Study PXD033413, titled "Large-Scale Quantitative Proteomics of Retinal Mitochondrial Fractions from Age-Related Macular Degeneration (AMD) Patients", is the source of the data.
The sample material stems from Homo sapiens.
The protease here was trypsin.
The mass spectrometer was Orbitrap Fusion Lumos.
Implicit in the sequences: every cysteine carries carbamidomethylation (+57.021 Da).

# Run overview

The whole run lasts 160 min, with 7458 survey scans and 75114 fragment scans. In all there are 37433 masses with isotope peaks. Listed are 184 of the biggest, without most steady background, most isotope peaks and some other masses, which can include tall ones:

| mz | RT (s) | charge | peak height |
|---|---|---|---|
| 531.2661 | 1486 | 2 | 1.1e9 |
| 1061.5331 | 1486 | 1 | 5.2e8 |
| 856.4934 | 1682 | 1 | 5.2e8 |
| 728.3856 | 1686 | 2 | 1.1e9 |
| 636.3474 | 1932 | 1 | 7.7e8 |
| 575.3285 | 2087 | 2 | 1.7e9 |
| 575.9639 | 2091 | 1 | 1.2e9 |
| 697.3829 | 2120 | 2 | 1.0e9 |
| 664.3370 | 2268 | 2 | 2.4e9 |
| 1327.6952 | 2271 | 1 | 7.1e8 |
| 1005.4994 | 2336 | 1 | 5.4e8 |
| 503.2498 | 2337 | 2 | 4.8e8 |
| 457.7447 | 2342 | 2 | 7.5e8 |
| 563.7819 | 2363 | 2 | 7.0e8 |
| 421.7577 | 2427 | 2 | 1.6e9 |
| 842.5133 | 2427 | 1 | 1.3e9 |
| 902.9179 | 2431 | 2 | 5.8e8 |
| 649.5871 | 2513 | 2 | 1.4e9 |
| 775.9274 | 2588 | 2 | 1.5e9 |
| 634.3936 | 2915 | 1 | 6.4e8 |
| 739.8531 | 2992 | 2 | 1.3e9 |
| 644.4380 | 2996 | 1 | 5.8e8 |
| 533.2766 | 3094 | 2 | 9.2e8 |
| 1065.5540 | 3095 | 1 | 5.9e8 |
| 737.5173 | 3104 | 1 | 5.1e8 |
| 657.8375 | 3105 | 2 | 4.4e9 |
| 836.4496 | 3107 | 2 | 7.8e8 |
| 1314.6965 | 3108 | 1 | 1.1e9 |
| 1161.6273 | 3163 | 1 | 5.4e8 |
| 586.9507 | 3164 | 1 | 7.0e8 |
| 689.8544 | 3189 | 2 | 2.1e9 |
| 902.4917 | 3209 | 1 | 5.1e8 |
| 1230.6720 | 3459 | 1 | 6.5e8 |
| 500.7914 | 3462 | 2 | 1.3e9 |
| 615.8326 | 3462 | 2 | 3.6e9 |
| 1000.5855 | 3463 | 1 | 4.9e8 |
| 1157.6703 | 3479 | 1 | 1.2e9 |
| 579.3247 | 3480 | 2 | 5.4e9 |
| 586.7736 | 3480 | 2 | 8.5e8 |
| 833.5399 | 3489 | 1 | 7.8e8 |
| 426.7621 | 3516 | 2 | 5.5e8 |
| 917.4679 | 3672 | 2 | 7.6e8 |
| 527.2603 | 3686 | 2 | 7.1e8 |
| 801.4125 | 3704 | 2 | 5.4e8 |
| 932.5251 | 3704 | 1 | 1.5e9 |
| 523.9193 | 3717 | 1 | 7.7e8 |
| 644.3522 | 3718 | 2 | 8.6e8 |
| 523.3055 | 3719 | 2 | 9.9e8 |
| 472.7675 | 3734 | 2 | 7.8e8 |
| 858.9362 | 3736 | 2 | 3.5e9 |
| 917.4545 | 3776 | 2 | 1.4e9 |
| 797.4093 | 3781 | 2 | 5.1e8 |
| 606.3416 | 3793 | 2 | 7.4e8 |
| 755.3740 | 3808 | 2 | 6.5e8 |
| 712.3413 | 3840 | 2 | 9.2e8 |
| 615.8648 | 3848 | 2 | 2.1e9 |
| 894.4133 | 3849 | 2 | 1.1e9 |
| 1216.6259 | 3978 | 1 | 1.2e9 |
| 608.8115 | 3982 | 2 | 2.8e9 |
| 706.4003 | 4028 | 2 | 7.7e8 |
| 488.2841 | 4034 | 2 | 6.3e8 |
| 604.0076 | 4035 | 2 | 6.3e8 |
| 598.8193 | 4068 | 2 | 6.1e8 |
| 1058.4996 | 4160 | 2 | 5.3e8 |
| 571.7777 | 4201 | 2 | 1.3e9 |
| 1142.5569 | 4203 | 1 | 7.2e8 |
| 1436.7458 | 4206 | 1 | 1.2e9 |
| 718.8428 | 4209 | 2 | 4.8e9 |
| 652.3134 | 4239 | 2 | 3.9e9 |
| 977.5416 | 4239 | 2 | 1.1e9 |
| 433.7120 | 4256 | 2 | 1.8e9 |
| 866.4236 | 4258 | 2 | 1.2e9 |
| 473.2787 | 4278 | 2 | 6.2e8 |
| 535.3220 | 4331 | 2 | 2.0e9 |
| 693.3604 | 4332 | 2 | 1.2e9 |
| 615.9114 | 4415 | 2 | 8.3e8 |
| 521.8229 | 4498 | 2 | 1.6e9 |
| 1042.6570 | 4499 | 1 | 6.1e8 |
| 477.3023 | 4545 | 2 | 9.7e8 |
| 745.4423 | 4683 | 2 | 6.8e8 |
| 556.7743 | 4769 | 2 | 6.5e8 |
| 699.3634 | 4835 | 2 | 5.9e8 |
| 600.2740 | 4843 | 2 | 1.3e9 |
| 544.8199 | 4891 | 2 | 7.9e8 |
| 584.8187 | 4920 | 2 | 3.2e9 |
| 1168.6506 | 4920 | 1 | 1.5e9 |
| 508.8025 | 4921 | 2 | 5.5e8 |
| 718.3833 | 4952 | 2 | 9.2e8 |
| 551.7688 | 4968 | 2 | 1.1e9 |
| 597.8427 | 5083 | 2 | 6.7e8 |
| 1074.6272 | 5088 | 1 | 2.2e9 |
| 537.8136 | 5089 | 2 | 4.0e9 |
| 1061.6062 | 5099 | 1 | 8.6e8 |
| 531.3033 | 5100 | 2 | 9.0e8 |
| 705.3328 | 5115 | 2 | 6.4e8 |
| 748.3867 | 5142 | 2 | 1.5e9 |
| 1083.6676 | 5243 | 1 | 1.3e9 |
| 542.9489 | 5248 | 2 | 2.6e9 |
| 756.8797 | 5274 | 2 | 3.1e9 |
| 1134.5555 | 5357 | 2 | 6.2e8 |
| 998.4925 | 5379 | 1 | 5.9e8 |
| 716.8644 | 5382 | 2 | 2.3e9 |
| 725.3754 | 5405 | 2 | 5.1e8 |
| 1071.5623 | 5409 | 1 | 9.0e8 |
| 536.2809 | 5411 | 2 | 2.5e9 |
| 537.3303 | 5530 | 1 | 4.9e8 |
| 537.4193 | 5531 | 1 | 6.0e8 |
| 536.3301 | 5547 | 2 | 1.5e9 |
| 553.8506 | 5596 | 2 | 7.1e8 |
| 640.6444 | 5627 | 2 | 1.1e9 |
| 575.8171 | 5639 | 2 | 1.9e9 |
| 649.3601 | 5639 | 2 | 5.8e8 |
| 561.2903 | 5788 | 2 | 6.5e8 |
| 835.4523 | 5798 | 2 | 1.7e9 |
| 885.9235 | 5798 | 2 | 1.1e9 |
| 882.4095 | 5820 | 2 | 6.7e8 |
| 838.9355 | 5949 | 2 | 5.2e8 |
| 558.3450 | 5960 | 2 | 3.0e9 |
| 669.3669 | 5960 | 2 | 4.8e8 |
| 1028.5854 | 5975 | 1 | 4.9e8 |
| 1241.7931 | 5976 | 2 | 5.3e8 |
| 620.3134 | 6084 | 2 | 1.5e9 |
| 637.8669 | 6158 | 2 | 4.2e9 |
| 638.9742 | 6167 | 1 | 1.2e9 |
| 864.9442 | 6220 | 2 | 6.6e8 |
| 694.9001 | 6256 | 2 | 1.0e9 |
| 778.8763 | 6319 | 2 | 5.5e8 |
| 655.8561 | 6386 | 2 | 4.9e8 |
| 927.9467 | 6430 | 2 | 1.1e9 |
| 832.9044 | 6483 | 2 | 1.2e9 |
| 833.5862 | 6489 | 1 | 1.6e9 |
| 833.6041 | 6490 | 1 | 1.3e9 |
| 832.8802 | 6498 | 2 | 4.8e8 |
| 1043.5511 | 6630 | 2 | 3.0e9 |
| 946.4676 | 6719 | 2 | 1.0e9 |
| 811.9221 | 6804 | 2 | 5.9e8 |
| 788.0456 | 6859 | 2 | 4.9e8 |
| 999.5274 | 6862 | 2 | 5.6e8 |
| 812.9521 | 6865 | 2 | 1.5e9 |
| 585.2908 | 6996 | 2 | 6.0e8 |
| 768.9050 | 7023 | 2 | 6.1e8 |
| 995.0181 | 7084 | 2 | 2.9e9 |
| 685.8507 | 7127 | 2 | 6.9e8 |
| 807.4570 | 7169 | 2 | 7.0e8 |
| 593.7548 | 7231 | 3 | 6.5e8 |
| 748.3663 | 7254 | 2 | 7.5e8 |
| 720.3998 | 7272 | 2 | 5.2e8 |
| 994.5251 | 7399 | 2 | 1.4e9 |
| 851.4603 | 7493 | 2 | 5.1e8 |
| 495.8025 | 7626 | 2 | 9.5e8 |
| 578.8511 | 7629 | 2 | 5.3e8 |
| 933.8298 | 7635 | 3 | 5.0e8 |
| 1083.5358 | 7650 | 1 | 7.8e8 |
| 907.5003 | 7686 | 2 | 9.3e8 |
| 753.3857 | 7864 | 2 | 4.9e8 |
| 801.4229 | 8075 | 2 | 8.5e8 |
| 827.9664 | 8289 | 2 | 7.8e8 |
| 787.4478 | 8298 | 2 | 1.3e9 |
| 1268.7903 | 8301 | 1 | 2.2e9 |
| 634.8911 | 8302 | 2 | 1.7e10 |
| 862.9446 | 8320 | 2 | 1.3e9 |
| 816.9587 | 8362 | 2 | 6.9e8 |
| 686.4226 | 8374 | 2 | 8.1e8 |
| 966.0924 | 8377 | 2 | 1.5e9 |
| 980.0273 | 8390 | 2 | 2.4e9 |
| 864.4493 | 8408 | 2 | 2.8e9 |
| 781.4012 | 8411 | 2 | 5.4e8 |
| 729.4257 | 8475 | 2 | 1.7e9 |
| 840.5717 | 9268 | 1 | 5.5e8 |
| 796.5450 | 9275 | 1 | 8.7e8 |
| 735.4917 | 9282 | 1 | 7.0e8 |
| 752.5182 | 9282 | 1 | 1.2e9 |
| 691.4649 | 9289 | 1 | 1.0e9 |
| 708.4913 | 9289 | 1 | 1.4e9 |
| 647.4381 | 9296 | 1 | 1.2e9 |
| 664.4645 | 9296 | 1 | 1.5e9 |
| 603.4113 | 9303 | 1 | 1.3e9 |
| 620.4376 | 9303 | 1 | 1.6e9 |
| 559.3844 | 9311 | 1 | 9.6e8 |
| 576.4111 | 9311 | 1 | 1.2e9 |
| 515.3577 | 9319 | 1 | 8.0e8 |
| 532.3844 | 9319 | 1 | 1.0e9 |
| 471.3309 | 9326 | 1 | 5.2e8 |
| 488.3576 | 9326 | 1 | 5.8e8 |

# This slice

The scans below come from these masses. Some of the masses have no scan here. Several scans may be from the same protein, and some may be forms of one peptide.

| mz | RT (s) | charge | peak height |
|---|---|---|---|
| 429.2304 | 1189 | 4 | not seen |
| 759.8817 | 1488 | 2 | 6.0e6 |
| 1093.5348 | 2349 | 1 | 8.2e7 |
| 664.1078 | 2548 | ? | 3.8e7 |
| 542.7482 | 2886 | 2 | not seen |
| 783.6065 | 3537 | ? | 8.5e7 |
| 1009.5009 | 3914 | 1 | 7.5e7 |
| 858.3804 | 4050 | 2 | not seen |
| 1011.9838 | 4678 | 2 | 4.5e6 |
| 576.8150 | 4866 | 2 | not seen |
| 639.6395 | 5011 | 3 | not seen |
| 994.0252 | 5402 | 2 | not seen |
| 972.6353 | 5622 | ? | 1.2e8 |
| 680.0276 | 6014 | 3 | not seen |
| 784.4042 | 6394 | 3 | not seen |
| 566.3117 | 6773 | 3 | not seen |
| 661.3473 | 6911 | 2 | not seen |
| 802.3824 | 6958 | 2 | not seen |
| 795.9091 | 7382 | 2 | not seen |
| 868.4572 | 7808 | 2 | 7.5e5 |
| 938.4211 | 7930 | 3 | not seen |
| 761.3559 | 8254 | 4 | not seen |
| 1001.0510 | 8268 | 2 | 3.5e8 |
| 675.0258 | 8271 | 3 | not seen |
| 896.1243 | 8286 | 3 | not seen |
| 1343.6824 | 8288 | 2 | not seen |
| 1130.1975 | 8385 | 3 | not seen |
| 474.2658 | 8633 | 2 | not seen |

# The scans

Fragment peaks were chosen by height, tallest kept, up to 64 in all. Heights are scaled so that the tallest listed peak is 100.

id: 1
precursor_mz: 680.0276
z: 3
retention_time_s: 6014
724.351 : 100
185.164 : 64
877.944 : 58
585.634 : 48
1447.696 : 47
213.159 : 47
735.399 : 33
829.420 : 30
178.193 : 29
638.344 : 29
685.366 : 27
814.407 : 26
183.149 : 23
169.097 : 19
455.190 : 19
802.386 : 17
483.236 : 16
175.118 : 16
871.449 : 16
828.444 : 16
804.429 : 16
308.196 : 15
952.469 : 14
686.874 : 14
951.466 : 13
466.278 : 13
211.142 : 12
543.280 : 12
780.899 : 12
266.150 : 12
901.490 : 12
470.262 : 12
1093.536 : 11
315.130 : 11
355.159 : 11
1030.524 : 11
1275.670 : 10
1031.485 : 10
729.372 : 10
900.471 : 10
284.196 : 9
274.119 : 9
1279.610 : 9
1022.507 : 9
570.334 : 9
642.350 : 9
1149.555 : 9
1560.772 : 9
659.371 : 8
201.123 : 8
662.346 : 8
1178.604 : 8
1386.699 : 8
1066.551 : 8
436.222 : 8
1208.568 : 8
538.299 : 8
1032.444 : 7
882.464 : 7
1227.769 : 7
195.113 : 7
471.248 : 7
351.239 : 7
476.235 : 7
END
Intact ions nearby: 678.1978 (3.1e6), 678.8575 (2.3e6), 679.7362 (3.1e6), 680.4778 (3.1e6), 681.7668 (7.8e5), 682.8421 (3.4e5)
ID: LVAPPLPAADAAHEFTVYR
Confidence: 99%
Protein: BOS complex subunit NCLN (NCLN, Q969V3)
Labelled peaks:
175.118 → y1
538.299 → y4
685.366 → y5
814.407 → y6
951.466 → y7
476.235 → y7++
1022.507 → y8
1093.536 → y9
1208.568 → y10
1279.610 → y11
1447.696 → y13
724.351 → y13++
1560.772 → y14
780.899 → y14++
829.420 → y15++
877.944 → y16++
585.634 → y16+++
213.159 → b2
284.196 → b3
185.164 → a2
169.097 → internal AP
183.149 → internal PL-CO
195.113 → internal PP
201.123 → internal TV
211.142 → internal PL
266.150 → internal APP
308.196 → internal PPL
355.159 → internal PAAD
952.469 → y7 13C

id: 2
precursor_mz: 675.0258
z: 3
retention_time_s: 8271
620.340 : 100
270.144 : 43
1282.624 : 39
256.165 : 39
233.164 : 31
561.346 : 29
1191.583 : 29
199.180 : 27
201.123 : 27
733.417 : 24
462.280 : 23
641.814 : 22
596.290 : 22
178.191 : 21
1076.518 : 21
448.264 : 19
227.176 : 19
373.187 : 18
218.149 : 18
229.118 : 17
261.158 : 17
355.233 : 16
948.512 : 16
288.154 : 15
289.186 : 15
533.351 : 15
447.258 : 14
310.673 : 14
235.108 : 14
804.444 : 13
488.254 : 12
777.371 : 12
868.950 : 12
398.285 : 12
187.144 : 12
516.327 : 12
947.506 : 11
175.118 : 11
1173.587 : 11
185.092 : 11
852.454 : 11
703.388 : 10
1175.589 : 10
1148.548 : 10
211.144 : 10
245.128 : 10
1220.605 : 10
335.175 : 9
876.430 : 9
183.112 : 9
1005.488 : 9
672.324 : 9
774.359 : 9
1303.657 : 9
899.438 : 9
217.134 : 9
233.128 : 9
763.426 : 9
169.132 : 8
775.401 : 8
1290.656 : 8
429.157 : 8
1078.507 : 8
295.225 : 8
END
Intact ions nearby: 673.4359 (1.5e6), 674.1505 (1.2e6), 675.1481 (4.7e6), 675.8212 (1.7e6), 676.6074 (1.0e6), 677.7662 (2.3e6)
ID: SSLVGVVVPDTDVLPSFAAK, carrying a sodium ion in place of a proton (+21.982 Da) at an undetermined site
Confidence: 40%
Protein: Long-chain-fatty-acid--CoA ligase 5 (ACSL5, Q9ULC5), if the peptide is right
Labelled peaks:
218.149 → y2
289.186 → y3
620.340 → y6
310.673 → y6++
733.417 → y7
1282.624 → y12
641.814 → y12++
288.154 → b3
1191.583 → b12
1290.656 → b13
201.123 → y2-NH3
270.144 → b3-H2O
256.165 → internal VGV
355.233 → internal VGVV

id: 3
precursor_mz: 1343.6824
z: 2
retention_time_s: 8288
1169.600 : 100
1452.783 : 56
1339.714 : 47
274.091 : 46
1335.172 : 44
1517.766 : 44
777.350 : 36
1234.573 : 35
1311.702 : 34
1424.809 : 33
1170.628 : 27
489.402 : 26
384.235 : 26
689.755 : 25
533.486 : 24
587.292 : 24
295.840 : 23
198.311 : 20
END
ID: RVQQMIGQIDGLISQLEMDQQAGK
Confidence: 60%
Protein: Mitochondrial proton/calcium exchanger protein (LETM1, O95202), if the peptide is right
Labelled peaks:
777.350 → y7
1234.573 → y11
1517.766 → y14
384.235 → b3
1169.600 → b10
1339.714 → b12
1452.783 → b13
1424.809 → a13
1335.172 → precursor-NH3++

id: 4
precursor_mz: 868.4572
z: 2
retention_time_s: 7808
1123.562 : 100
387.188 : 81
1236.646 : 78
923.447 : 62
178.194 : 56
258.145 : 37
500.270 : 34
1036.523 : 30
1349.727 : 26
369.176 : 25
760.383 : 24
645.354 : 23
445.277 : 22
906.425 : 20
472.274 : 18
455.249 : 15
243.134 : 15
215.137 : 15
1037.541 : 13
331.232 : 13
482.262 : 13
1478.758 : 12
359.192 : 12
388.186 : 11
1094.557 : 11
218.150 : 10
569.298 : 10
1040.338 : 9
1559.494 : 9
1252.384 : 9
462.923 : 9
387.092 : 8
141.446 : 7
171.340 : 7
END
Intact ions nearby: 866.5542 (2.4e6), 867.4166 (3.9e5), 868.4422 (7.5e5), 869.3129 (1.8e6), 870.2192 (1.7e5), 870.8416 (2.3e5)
ID: no confident match

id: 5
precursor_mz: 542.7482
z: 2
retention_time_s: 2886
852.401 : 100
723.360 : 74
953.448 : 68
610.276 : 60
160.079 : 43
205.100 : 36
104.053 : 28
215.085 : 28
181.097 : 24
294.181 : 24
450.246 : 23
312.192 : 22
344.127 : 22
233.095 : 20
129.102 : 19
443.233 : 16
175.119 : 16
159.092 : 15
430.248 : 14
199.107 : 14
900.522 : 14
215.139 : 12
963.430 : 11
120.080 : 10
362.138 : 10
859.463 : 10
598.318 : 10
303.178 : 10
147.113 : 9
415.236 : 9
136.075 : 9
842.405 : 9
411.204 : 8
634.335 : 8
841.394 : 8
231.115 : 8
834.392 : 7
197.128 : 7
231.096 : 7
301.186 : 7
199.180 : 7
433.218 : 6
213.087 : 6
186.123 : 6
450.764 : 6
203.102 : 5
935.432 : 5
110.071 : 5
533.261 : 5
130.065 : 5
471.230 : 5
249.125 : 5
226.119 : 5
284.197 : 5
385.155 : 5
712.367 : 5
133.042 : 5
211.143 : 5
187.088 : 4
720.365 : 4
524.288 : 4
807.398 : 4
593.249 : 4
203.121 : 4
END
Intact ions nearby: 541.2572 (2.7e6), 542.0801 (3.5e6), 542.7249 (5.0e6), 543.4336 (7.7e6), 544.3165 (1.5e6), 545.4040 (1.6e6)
ID: MTELCFQR
Confidence: 99%
Protein: Mitochondrial import inner membrane translocase subunit Tim10 B (TIMM10B, Q9Y5J6)
Labelled peaks:
175.119 → y1
303.178 → y2
450.246 → y3
610.276 → y4
723.360 → y5
852.401 → y6
953.448 → y7
233.095 → b2
362.138 → b3
433.218 → y3-NH3
593.249 → y4-NH3
834.392 → y6-H2O
935.432 → y7-H2O
215.085 → b2-H2O
344.127 → b3-H2O
205.100 → a2
203.102 → internal TE-CO
213.087 → internal TE-H2O
231.096 → internal TE
104.053 → imm(M)
120.080 → imm(F)
133.042 → imm(C(cam))

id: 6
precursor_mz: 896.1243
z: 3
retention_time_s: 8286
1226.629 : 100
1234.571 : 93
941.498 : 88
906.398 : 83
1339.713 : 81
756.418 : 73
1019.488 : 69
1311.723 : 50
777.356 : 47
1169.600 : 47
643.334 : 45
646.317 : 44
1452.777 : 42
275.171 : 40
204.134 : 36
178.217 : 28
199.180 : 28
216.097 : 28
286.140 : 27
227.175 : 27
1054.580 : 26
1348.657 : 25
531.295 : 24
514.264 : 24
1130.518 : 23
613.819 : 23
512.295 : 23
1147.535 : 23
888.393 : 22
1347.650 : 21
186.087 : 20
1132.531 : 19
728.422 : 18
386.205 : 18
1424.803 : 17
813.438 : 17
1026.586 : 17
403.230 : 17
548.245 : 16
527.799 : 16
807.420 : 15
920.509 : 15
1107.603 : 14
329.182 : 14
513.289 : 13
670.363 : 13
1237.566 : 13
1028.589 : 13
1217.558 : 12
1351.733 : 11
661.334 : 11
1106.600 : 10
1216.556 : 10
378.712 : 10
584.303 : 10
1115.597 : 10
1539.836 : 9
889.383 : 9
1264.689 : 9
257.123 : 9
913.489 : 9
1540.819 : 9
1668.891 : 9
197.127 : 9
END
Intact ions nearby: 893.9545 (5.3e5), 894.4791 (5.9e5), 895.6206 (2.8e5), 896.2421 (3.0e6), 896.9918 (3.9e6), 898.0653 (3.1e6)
ID: RVQQMIGQIDGLISQLEMDQQAGK
Confidence: 99%
Protein: Mitochondrial proton/calcium exchanger protein (LETM1, O95202)
Labelled peaks:
204.134 → y2
275.171 → y3
403.230 → y4
646.317 → y6
777.356 → y7
906.398 → y8
1019.488 → y9
1147.535 → y10
1234.571 → y11
1347.650 → y12
512.295 → b4
643.334 → b5
756.418 → b6
378.712 → b6++
813.438 → b7
941.498 → b8
1054.580 → b9
527.799 → b9++
1169.600 → b10
1226.629 → b11
613.819 → b11++
1339.713 → b12
670.363 → b12++
1539.836 → b14
386.205 → y4-NH3
514.264 → y5-NH3
888.393 → y8-H2O
1130.518 → y10-NH3
1216.556 → y11-H2O
1217.558 → y11-NH3
728.422 → a6
1026.586 → a9
1311.723 → a12
186.087 → internal GQ
199.180 → internal LI-CO
216.097 → internal SQ
227.175 → internal LI
257.123 → internal QQ
286.140 → internal IDG
329.182 → internal ISQ
1348.657 → y12 13C

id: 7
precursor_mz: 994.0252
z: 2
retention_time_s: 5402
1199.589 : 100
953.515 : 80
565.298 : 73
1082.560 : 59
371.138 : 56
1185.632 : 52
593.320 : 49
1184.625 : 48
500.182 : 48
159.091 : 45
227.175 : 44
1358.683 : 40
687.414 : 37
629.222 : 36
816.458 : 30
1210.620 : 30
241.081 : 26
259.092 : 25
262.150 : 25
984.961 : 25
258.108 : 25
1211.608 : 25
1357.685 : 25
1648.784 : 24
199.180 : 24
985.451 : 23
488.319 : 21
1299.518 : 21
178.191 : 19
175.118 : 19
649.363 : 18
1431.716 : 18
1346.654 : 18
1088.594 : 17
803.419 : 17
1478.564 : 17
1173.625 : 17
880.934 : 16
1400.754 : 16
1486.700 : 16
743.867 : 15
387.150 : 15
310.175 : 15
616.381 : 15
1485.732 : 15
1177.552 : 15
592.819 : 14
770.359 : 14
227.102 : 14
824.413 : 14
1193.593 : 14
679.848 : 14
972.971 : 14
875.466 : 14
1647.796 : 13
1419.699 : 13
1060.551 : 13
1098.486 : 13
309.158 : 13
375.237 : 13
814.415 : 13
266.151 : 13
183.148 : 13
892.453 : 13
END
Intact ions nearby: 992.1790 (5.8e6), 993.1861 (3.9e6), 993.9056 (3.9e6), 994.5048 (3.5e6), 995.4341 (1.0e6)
ID: LLLSEEEIEKGVEIEEK
Confidence: 90%
Protein: Phosphopantothenate--cysteine ligase (PPCS, Q9HAB8)
Labelled peaks:
803.419 → y7
1060.551 → y9
1173.625 → y10
1431.716 → y12
1647.796 → y14
824.413 → y14++
880.934 → y15++
227.175 → b2
814.415 → b7
1184.625 → b10
592.819 → b10++
199.180 → a2
1185.632 → b10 13C

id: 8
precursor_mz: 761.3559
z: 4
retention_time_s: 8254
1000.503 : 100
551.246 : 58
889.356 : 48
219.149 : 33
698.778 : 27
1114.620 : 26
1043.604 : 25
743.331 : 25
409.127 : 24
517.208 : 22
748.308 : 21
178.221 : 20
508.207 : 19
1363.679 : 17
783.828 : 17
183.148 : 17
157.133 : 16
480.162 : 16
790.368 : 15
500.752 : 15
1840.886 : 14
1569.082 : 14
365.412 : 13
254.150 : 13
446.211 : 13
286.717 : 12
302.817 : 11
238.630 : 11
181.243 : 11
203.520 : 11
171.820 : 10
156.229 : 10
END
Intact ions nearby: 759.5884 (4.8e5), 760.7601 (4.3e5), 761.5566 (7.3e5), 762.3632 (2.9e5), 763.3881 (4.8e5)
ID: CVEHAYEPTPD(-h2o)DVAISYLPLAHMFER
Confidence: 15%
Other possibilities: CVEHAYEPTPDD(-h2o)VAISYLPLAHMFER (15%); CVEHAYEPT(-h2o)PDDVAISYLPLAHMFER (5%)
Protein: Long-chain-fatty-acid--CoA ligase 5 (ACSL5, Q9ULC5), if the peptide is right
Labelled peaks under the best match:
790.368 → y6
1000.503 → y8
500.752 → y8++
1363.679 → y11
889.356 → b7
698.778 → b12++
748.308 → b13++
783.828 → b14++
1840.886 → y16-H2O
508.207 → internal PTPD(-h2o)D

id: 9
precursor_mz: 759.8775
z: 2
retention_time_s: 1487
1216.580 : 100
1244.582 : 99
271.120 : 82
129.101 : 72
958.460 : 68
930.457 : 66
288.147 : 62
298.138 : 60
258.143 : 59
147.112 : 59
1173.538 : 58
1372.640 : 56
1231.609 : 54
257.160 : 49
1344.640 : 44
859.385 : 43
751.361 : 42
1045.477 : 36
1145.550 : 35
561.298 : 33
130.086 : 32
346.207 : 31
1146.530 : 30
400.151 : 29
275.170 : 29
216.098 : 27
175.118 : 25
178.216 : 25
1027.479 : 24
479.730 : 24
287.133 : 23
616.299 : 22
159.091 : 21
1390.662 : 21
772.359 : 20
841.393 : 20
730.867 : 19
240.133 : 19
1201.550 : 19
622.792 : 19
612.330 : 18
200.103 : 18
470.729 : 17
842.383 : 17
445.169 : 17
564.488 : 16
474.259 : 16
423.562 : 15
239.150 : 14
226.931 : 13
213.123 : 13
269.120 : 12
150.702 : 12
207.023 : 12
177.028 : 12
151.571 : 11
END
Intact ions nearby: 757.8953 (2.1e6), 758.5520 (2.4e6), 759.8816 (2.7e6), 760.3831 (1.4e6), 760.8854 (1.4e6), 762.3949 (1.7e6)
ID: MRPGVACSVSQAQK
Confidence: 99%
Protein: Large ribosomal subunit protein uL6 (RPL9, P32969)
Labelled peaks:
147.112 → y1
275.170 → y2
346.207 → y3
474.259 → y4
561.298 → y5
1231.609 → y12
616.299 → y12++
288.147 → b2
612.330 → b6
772.359 → b7
859.385 → b8
958.460 → b9
479.730 → b9++
1045.477 → b10
1173.538 → b11
1244.582 → b12
622.792 → b12++
1372.640 → b13
129.101 → y1-H2O
130.086 → y1-NH3
257.160 → y2-H2O
258.143 → y2-NH3
271.120 → b2-NH3
841.393 → b8-H2O
470.729 → b9-H2O++
1027.479 → b10-H2O
930.457 → a9
1145.550 → a11
1216.580 → a12
1344.640 → a13
751.361 → precursor-NH3++
200.103 → internal QA
216.098 → internal SQ
269.120 → internal SQA-H2O
287.133 → internal SQA

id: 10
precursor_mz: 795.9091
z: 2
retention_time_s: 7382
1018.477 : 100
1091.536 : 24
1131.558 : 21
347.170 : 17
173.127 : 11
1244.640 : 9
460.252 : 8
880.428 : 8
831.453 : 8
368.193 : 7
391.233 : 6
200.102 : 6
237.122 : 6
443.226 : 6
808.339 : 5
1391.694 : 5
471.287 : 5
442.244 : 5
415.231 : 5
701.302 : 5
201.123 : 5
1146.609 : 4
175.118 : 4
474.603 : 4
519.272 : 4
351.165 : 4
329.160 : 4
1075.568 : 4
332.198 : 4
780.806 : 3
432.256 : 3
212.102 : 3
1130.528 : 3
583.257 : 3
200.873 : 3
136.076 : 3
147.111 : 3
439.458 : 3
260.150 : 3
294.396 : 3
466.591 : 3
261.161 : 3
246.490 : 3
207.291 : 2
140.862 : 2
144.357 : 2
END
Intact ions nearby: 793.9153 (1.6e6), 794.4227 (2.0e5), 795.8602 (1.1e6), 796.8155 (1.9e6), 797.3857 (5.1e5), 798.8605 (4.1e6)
ID: QAFLLPICEAAAMR
Confidence: 99%
Protein: Ral GTPase-activating protein subunit alpha-1 (RALGAPA1, Q6GYQ0)
Labelled peaks:
175.118 → y1
519.272 → y5
808.339 → y7
1018.477 → y9
1131.558 → y10
1244.640 → y11
1391.694 → y12
200.102 → b2
347.170 → b3
460.252 → b4
329.160 → b3-H2O
442.244 → b4-H2O
443.226 → b4-NH3
432.256 → a4

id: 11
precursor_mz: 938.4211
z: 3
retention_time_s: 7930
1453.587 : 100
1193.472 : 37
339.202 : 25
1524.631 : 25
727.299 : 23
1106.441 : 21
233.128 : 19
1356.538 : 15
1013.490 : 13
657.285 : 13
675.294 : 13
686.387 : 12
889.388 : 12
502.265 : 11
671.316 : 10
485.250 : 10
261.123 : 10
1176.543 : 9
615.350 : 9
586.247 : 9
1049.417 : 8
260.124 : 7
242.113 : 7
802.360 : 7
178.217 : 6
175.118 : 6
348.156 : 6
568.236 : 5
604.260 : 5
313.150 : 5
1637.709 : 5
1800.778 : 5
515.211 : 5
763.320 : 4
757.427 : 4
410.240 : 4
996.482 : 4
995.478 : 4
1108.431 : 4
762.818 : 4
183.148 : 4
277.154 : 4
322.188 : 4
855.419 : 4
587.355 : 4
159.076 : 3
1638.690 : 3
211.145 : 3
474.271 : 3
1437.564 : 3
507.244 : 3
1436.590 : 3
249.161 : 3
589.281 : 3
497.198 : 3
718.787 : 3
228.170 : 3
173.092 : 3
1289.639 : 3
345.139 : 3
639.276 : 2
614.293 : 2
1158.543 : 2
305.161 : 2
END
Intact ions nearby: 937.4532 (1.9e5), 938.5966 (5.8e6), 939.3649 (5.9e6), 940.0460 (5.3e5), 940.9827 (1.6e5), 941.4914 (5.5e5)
ID: SATASDAAPLQYLAPYSGCSMGEYFR
Confidence: 99%
Protein: ATP synthase F(1) complex subunit alpha, mitochondrial (ATP5F1A, P25705)
Labelled peaks:
175.118 → y1
322.188 → y2
485.250 → y3
614.293 → y4
671.316 → y5
802.360 → y6
889.388 → y7
1049.417 → y8
1106.441 → y9
1193.472 → y10
1356.538 → y11
1453.587 → y12
727.299 → y12++
1524.631 → y13
762.818 → y13++
1637.709 → y14
1800.778 → y15
159.076 → b2
260.124 → b3
604.260 → b7
675.294 → b8
1013.490 → b11
1176.543 → b12
1289.639 → b13
305.161 → y2-NH3
718.787 → y12-NH3++
242.113 → b3-H2O
313.150 → b4-H2O
515.211 → b6-H2O
586.247 → b7-H2O
657.285 → b8-H2O
995.478 → b11-H2O
1158.543 → b12-H2O
173.092 → internal AT
183.148 → internal PL-CO
211.145 → internal PL
233.128 → internal PY-CO
249.161 → internal YL-CO
261.123 → internal PY
277.154 → internal YL
339.202 → internal PLQ
345.139 → internal ASDA
348.156 → internal PYS
410.240 → internal APLQ
502.265 → internal PLQY
615.350 → internal PLQYL
686.387 → internal PLQYLA
763.320 → y13++ 13C
996.482 → b11-H2O 13C

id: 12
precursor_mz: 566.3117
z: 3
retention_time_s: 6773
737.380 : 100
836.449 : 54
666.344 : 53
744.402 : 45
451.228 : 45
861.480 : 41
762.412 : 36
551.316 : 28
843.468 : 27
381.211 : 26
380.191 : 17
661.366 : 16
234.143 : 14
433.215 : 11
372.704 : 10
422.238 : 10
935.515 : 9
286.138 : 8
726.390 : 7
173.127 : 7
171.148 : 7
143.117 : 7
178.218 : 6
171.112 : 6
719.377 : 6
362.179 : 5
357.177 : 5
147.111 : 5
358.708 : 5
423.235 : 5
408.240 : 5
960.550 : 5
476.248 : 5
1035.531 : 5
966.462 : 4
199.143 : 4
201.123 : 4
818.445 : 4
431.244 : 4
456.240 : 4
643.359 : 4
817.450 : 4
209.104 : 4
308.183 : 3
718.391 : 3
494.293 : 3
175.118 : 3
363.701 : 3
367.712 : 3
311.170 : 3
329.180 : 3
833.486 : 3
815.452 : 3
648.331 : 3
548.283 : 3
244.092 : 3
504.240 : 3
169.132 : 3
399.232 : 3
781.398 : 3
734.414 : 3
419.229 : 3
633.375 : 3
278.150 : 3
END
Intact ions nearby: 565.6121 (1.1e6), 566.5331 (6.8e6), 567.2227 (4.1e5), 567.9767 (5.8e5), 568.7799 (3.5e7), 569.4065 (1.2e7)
ID: ELHAPLTVVADGLFSK
Confidence: 99%
Protein: Squalene monooxygenase (SQLE, Q14534)
Labelled peaks:
147.111 → y1
234.143 → y2
381.211 → y3
494.293 → y4
551.316 → y5
666.344 → y6
737.380 → y7
836.449 → y8
935.515 → y9
380.191 → b3
451.228 → b4
548.283 → b5
661.366 → b6
762.412 → b7
861.480 → b8
431.244 → b8++
960.550 → b9
648.331 → y6-H2O
719.377 → y7-H2O
818.445 → y8-H2O
362.179 → b3-H2O
433.215 → b4-H2O
643.359 → b6-H2O
744.402 → b7-H2O
372.704 → b7-H2O++
843.468 → b8-H2O
422.238 → b8-H2O++
423.235 → a4
734.414 → a7
833.486 → a8
143.117 → internal VA-CO
171.112 → internal VA
171.148 → internal VV-CO
173.127 → internal TV-CO
199.143 → internal VV
201.123 → internal TV
209.104 → internal HA
244.092 → internal ADG
286.138 → internal VAD
357.177 → internal ADGL

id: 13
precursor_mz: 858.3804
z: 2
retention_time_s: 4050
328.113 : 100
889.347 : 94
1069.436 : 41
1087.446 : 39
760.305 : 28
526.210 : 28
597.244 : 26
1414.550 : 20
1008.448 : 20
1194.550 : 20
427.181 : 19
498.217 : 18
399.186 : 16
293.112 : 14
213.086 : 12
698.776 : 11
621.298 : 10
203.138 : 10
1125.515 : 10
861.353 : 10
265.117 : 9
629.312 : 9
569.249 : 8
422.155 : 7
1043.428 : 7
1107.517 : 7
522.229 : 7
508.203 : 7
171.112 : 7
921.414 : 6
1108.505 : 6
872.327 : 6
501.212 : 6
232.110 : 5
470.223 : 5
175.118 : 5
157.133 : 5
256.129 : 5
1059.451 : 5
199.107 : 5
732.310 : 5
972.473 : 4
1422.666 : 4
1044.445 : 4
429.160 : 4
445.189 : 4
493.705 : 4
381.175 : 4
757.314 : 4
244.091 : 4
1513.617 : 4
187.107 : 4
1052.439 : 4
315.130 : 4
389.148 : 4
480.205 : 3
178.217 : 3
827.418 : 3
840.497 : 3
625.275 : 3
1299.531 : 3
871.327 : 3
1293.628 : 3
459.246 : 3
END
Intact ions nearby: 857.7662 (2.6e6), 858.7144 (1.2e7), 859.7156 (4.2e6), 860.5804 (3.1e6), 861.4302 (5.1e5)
ID: CVEHAYEPTPDDVAI
Confidence: 99%
Protein: Long-chain-fatty-acid--CoA ligase 5 (ACSL5, Q9ULC5)
Labelled peaks:
203.138 → y2
629.312 → y6
827.418 → y8
389.148 → b3
526.210 → b4
597.244 → b5
760.305 → b6
889.347 → b7
493.705 → b8++
1087.446 → b9
1299.531 → b11
1414.550 → b12
1513.617 → b13
757.314 → b13++
871.327 → b7-H2O
1069.436 → b9-H2O
698.776 → b12-H2O++
232.110 → a2
569.249 → a5
732.310 → a6
861.353 → a7
1059.451 → a9
171.112 → internal VA
199.107 → internal PT
213.086 → internal PD
265.117 → internal YE-CO
293.112 → internal YE
328.113 → internal PDD
427.181 → internal PDDV
429.160 → internal TPDD
498.217 → internal PDDVA

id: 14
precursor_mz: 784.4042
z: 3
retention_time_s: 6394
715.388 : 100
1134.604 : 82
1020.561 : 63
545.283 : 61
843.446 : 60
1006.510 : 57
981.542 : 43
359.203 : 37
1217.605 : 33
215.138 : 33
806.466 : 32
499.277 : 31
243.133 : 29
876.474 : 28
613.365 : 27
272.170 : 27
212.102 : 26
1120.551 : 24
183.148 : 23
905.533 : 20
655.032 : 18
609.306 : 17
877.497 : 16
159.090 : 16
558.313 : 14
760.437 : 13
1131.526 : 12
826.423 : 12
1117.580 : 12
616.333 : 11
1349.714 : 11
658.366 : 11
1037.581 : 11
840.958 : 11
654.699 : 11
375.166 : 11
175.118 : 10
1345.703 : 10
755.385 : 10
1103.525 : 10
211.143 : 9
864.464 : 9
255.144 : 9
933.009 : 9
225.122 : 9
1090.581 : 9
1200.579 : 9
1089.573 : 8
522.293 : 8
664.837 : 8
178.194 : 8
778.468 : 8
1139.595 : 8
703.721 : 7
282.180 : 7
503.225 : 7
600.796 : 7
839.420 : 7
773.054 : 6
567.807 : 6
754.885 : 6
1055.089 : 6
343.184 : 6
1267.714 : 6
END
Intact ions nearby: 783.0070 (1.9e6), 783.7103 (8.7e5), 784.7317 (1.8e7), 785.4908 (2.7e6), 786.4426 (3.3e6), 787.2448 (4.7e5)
ID: GVWRPPLVDNPNYQGIWSPR
Confidence: 99%
Protein: Calmegin (CLGN, O14967)
Labelled peaks:
175.118 → y1
272.170 → y2
359.203 → y3
545.283 → y4
658.366 → y5
715.388 → y6
843.446 → y7
1006.510 → y8
1120.551 → y9
1217.605 → y10
609.306 → y10++
499.277 → b4
806.466 → b7
905.533 → b8
1020.561 → b9
1134.604 → b10
567.807 → b10++
616.333 → b11++
1345.703 → b12
754.885 → b13++
255.144 → y2-NH3
826.423 → y7-NH3
1103.525 → y9-NH3
1200.579 → y10-NH3
600.796 → y10-NH3++
1117.580 → b10-NH3
664.837 → b12-NH3++
778.468 → a7
183.148 → internal PL-CO
211.143 → internal PL
212.102 → internal NP
375.166 → internal PNY
503.225 → internal PNYQ
522.293 → internal PPLVD
159.090 → imm(W)
755.385 → b13++ 13C

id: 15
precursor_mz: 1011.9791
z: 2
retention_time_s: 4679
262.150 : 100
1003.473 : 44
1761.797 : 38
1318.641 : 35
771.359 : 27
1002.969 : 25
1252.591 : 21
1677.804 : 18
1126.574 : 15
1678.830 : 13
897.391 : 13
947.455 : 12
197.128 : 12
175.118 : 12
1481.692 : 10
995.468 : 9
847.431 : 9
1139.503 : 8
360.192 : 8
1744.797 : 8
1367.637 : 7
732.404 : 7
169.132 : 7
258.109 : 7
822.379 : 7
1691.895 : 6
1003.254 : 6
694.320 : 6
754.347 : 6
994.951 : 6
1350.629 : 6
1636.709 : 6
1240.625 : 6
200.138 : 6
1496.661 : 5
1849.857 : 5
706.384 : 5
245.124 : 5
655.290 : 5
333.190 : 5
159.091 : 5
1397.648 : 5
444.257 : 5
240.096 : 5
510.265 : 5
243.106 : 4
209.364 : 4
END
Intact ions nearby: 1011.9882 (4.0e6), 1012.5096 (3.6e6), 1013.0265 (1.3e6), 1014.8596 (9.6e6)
ID: EQIREDILENQFMDSR
Confidence: 99%
Protein: Glutathione S-transferase Mu 2 (GSTM2, P28161)
Labelled peaks:
175.118 → y1
262.150 → y2
655.290 → y5
897.391 → y7
1139.503 → y9
1252.591 → y10
1367.637 → y11
1496.661 → y12
947.455 → y15++
258.109 → b2
771.359 → b6
1126.574 → b9
1240.625 → b10
1761.797 → b14
245.124 → y2-NH3
240.096 → b2-H2O
510.265 → b4-NH3
754.347 → b6-NH3
1744.797 → b14-NH3
1002.969 → precursor-H2O++
1003.473 → precursor-NH3++
243.106 → internal NQ

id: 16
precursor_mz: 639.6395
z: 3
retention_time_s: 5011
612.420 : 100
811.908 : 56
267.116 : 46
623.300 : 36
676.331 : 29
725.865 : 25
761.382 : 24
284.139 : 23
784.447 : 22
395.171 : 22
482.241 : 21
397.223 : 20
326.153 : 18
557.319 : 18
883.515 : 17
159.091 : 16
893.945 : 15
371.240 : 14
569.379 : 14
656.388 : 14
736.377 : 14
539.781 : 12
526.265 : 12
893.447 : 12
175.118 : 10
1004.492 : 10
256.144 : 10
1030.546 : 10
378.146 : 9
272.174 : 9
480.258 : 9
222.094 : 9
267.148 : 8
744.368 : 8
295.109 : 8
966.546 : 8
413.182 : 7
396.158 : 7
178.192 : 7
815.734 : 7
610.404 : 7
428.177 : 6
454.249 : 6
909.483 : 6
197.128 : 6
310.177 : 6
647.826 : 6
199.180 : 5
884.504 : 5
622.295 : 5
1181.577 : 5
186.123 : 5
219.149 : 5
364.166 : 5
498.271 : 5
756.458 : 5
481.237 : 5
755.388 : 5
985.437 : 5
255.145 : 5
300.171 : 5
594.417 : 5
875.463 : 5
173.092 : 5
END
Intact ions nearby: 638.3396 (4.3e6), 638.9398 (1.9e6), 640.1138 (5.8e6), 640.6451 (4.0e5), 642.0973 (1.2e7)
ID: MYTAVGSEWRPFGYPR
Confidence: 99%
Protein: Mitochondrial chaperone BCS1 (BCS1L, Q9Y276)
Labelled peaks:
175.118 → y1
272.174 → y2
736.377 → y6
539.781 → y8++
647.826 → y10++
676.331 → y11++
725.865 → y12++
761.382 → y13++
811.908 → y14++
893.447 → y15++
295.109 → b2
396.158 → b3
255.145 → y2-NH3
622.295 → y5-NH3
875.463 → y7-NH3
378.146 → b3-H2O
267.116 → a2
159.091 → imm(W)
893.945 → y15++ 13C

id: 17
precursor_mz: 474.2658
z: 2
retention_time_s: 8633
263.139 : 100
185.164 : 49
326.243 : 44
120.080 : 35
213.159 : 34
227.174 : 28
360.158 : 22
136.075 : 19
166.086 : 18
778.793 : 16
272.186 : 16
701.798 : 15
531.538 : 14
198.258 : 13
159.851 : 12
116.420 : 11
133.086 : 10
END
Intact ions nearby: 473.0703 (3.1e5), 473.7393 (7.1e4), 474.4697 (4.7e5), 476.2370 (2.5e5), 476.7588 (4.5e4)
ID: VIILMDPF
Confidence: 98%
Protein: Long-chain-fatty-acid--CoA ligase 5 (ACSL5, Q9ULC5)
Labelled peaks:
166.086 → y1
263.139 → y2
213.159 → b2
326.243 → b3
360.158 → y3-H2O
185.164 → a2
227.174 → internal II
120.080 → imm(F)

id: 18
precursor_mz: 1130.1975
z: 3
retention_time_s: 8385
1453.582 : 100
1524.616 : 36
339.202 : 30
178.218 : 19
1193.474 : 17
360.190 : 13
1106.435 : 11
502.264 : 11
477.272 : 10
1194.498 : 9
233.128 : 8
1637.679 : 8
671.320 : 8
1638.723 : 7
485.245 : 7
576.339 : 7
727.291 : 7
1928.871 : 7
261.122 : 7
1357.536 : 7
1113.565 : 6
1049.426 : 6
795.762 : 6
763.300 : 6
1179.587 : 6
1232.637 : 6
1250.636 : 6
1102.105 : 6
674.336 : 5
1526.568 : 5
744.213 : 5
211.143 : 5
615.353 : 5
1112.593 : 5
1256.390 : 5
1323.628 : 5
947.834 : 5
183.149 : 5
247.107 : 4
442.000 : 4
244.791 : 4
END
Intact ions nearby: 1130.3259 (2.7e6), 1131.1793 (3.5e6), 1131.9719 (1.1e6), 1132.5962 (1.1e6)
Compared with scan 11, the neutral mass is about 575.33 Da heavier. Shared peaks include scan 11's y5, y8, y9, y10, y12, y12++, y13 and y14. Shifted by that mass: scan 11's b7 to 1179.587 (b12 here), b8 to 1250.636 (b13 here).
ID: YTIVVSATASDAAPLQYLAPYSGCSMGEYFR
Confidence: 90%
Protein: ATP synthase F(1) complex subunit alpha, mitochondrial (ATP5F1A, P25705)
Labelled peaks:
485.245 → y3
671.320 → y5
1049.426 → y8
1106.435 → y9
1193.474 → y10
1453.582 → y12
727.291 → y12++
1524.616 → y13
1637.679 → y14
477.272 → b4
576.339 → b5
1179.587 → b12
1250.636 → b13
247.107 → b2-H2O
360.190 → b3-H2O
1232.637 → b13-H2O
183.149 → internal PL-CO
211.143 → internal PL
233.128 → internal PY-CO
261.122 → internal PY
339.202 → internal PLQ
502.264 → internal PLQY
615.353 → internal PLQYL

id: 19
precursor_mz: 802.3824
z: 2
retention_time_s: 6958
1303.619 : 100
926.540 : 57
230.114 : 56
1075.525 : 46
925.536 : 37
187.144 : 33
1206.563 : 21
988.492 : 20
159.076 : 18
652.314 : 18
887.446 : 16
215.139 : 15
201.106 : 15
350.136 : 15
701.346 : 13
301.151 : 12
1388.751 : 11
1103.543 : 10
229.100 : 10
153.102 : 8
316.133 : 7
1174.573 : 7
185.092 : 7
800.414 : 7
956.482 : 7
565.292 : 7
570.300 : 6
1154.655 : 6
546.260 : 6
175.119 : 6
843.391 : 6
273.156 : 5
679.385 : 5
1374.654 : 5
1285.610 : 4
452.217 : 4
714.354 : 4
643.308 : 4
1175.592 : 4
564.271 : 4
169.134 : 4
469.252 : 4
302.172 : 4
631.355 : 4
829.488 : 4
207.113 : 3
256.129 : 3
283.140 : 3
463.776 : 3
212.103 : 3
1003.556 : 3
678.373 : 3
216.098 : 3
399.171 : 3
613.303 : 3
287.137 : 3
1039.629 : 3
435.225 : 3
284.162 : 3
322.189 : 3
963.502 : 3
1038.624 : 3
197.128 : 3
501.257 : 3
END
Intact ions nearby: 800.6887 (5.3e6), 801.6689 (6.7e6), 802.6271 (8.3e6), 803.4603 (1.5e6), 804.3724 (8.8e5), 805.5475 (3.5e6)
ID: TGAAPMSTSVMTFFR
Confidence: 99%
Protein: Long-chain-fatty-acid--CoA ligase 5 (ACSL5, Q9ULC5)
Labelled peaks:
175.119 → y1
322.189 → y2
469.252 → y3
570.300 → y4
701.346 → y5
800.414 → y6
887.446 → y7
988.492 → y8
1075.525 → y9
1206.563 → y10
1303.619 → y11
652.314 → y11++
1374.654 → y12
159.076 → b2
230.114 → b3
301.151 → b4
435.225 → y7-H2O++
1285.610 → y11-H2O
643.308 → y11-H2O++
212.103 → b3-H2O
283.140 → b4-H2O
273.156 → a4
201.106 → internal PM-CO
229.100 → internal PM
316.133 → internal PMS

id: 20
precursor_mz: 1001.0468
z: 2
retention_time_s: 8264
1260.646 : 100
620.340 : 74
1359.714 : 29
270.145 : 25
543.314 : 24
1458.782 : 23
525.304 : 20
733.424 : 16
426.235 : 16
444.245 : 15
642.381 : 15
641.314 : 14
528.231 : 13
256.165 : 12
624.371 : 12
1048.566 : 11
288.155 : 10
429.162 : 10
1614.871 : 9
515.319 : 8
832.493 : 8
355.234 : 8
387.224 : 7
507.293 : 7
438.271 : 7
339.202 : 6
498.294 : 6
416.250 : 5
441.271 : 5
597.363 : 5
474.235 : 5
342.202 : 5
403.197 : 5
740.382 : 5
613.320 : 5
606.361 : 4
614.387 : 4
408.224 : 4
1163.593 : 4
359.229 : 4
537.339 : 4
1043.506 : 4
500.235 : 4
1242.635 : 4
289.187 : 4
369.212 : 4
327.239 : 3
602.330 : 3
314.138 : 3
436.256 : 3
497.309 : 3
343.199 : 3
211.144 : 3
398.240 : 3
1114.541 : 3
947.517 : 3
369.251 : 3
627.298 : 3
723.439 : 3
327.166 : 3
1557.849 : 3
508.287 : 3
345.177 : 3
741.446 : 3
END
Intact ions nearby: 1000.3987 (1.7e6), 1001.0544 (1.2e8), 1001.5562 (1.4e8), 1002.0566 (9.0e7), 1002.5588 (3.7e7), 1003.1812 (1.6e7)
ID: SSLVGVVVPDTDVLPSFAAK
Confidence: 99%
Protein: Long-chain-fatty-acid--CoA ligase 5 (ACSL5, Q9ULC5)
Labelled peaks:
289.187 → y3
436.256 → y4
620.340 → y6
733.424 → y7
832.493 → y8
947.517 → y9
1048.566 → y10
1163.593 → y11
1260.646 → y12
1359.714 → y13
1458.782 → y14
1557.849 → y15
1614.871 → y16
288.155 → b3
387.224 → b4
444.245 → b5
543.314 → b6
642.381 → b7
741.446 → b8
602.330 → y6-H2O
1242.635 → y12-H2O
270.145 → b3-H2O
369.212 → b4-H2O
426.235 → b5-H2O
525.304 → b6-H2O
624.371 → b7-H2O
723.439 → b8-H2O
359.229 → a4
416.250 → a5
515.319 → a6
614.387 → a7
211.144 → internal LP
256.165 → internal VGV
355.234 → internal VGVV
369.251 → internal LVGV
403.197 → internal PSFA
429.162 → internal PDTD
474.235 → internal PSFAA
528.231 → internal PDTDV
641.314 → internal PDTDVL

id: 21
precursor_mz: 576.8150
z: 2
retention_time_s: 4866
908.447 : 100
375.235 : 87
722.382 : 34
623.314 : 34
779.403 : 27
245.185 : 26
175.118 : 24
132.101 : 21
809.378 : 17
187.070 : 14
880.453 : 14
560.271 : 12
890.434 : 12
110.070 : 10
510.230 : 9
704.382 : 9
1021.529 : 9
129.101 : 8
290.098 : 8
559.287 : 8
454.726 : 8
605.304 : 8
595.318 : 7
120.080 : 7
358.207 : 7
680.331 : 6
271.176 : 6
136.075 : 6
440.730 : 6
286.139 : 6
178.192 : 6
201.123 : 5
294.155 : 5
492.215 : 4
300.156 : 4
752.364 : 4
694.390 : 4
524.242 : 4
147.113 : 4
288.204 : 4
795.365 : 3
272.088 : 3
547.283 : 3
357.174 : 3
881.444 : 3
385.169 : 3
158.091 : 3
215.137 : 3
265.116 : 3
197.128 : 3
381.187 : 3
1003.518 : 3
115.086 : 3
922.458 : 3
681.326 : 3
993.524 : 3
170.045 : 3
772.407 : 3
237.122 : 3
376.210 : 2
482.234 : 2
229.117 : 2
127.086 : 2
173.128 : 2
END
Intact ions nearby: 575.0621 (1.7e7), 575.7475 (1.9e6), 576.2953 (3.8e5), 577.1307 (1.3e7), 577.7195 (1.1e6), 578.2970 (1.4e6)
ID: VGHSELVGEII
Confidence: 99%
Protein: V-type proton ATPase catalytic subunit A (ATP6V1A, P38606)
Labelled peaks:
132.101 → y1
245.185 → y2
294.155 → b3
381.187 → b4
510.230 → b5
623.314 → b6
722.382 → b7
779.403 → b8
908.447 → b9
454.726 → b9++
1021.529 → b10
492.215 → b5-H2O
605.304 → b6-H2O
890.434 → b9-H2O
1003.518 → b10-H2O
129.101 → a2
482.234 → a5
595.318 → a6
694.390 → a7
880.453 → a9
187.070 → internal GE
286.139 → internal VGE
300.156 → internal GEI
110.070 → imm(H)

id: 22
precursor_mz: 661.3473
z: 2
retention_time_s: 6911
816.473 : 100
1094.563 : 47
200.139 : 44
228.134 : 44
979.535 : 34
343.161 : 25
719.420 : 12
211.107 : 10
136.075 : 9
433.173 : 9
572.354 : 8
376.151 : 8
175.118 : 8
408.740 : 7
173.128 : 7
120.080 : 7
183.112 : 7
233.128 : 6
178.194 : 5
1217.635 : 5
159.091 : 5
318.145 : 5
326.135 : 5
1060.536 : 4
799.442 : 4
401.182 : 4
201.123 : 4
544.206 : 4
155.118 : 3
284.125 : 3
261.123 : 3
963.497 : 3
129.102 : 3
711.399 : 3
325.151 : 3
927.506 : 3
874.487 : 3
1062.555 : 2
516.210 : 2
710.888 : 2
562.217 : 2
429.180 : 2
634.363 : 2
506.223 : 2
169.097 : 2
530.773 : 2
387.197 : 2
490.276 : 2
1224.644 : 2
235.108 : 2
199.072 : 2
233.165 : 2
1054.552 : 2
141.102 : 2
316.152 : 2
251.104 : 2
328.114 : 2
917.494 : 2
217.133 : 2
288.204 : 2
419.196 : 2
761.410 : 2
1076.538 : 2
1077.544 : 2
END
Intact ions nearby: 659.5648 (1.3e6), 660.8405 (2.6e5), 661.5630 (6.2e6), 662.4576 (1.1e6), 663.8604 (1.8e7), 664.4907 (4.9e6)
ID: no reliable match

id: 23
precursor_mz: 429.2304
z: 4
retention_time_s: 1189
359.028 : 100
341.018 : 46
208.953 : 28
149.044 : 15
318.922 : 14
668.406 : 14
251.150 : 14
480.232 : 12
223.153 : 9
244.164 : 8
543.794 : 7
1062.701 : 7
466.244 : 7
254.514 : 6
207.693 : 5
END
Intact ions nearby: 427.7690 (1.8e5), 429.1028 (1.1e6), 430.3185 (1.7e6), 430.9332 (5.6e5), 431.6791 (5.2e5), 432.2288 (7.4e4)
ID: HLEAADKGHSPAQKPK
Confidence: 90%
Protein: Zinc finger protein 638 (ZNF638, Q14966)
Labelled peaks:
244.164 → y2
668.406 → y6
251.150 → b2
480.232 → b9++
223.153 → a2

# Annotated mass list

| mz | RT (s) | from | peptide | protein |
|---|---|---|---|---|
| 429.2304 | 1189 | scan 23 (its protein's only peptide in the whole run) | HLEAADKGHSPAQKPK | ZNF638 (rests on one peptide) |
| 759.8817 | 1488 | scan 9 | MRPGVACSVSQAQK | RPL9 |
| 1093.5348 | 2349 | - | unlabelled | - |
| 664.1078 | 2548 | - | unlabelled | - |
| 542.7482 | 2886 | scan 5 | MTELCFQR | TIMM10B |
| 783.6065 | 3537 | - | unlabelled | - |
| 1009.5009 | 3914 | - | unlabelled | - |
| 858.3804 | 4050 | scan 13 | CVEHAYEPTPDDVAI | ACSL5 |
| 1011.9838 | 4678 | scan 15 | EQIREDILENQFMDSR | GSTM2 |
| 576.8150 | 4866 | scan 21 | VGHSELVGEII | ATP6V1A |
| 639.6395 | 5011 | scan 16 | MYTAVGSEWRPFGYPR | BCS1L |
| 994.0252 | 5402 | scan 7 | LLLSEEEIEKGVEIEEK | PPCS |
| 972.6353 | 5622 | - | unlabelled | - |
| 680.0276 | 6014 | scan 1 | LVAPPLPAADAAHEFTVYR | NCLN |
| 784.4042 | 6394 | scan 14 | GVWRPPLVDNPNYQGIWSPR | CLGN |
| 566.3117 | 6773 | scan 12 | ELHAPLTVVADGLFSK | SQLE |
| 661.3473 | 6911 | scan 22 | unlabelled | - |
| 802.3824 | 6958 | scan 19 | TGAAPMSTSVMTFFR | ACSL5 |
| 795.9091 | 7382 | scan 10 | QAFLLPICEAAAMR | RALGAPA1 |
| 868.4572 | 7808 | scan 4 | unlabelled | - |
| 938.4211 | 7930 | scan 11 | SATASDAAPLQYLAPYSGCSMGEYFR | ATP5F1A |
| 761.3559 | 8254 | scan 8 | CVEHAYEPTPD(-h2o)DVAISYLPLAHMFER (only a guess) | ACSL5, if the peptide is right |
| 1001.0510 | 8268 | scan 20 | SSLVGVVVPDTDVLPSFAAK | ACSL5 |
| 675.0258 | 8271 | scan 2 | SSLVGVVVPDTDVLPSFAAK, carrying a sodium ion in place of a proton (+21.982 Da) at an undetermined site (only a guess) | ACSL5, if the peptide is right |
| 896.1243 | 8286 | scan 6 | RVQQMIGQIDGLISQLEMDQQAGK | LETM1 |
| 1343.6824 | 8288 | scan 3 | RVQQMIGQIDGLISQLEMDQQAGK (uncertain) | LETM1, if the peptide is right |
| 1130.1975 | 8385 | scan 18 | YTIVVSATASDAAPLQYLAPYSGCSMGEYFR | ATP5F1A |
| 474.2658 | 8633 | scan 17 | VIILMDPF | ACSL5 |

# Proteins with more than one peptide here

- Scans 11 and 18: 2 peptides of ATP synthase F(1) complex subunit alpha, mitochondrial (ATP5F1A, P25705). These scans cover residues 271-301 of its 553 residues.
- Scans 13, 17, 19 and 20: 4 peptides of Long-chain-fatty-acid--CoA ligase 5 (ACSL5, Q9ULC5). These scans cover residues 208-215, 288-302, 418-432 and 580-599 of its 683 residues. Scans 2 and 8 may belong here too.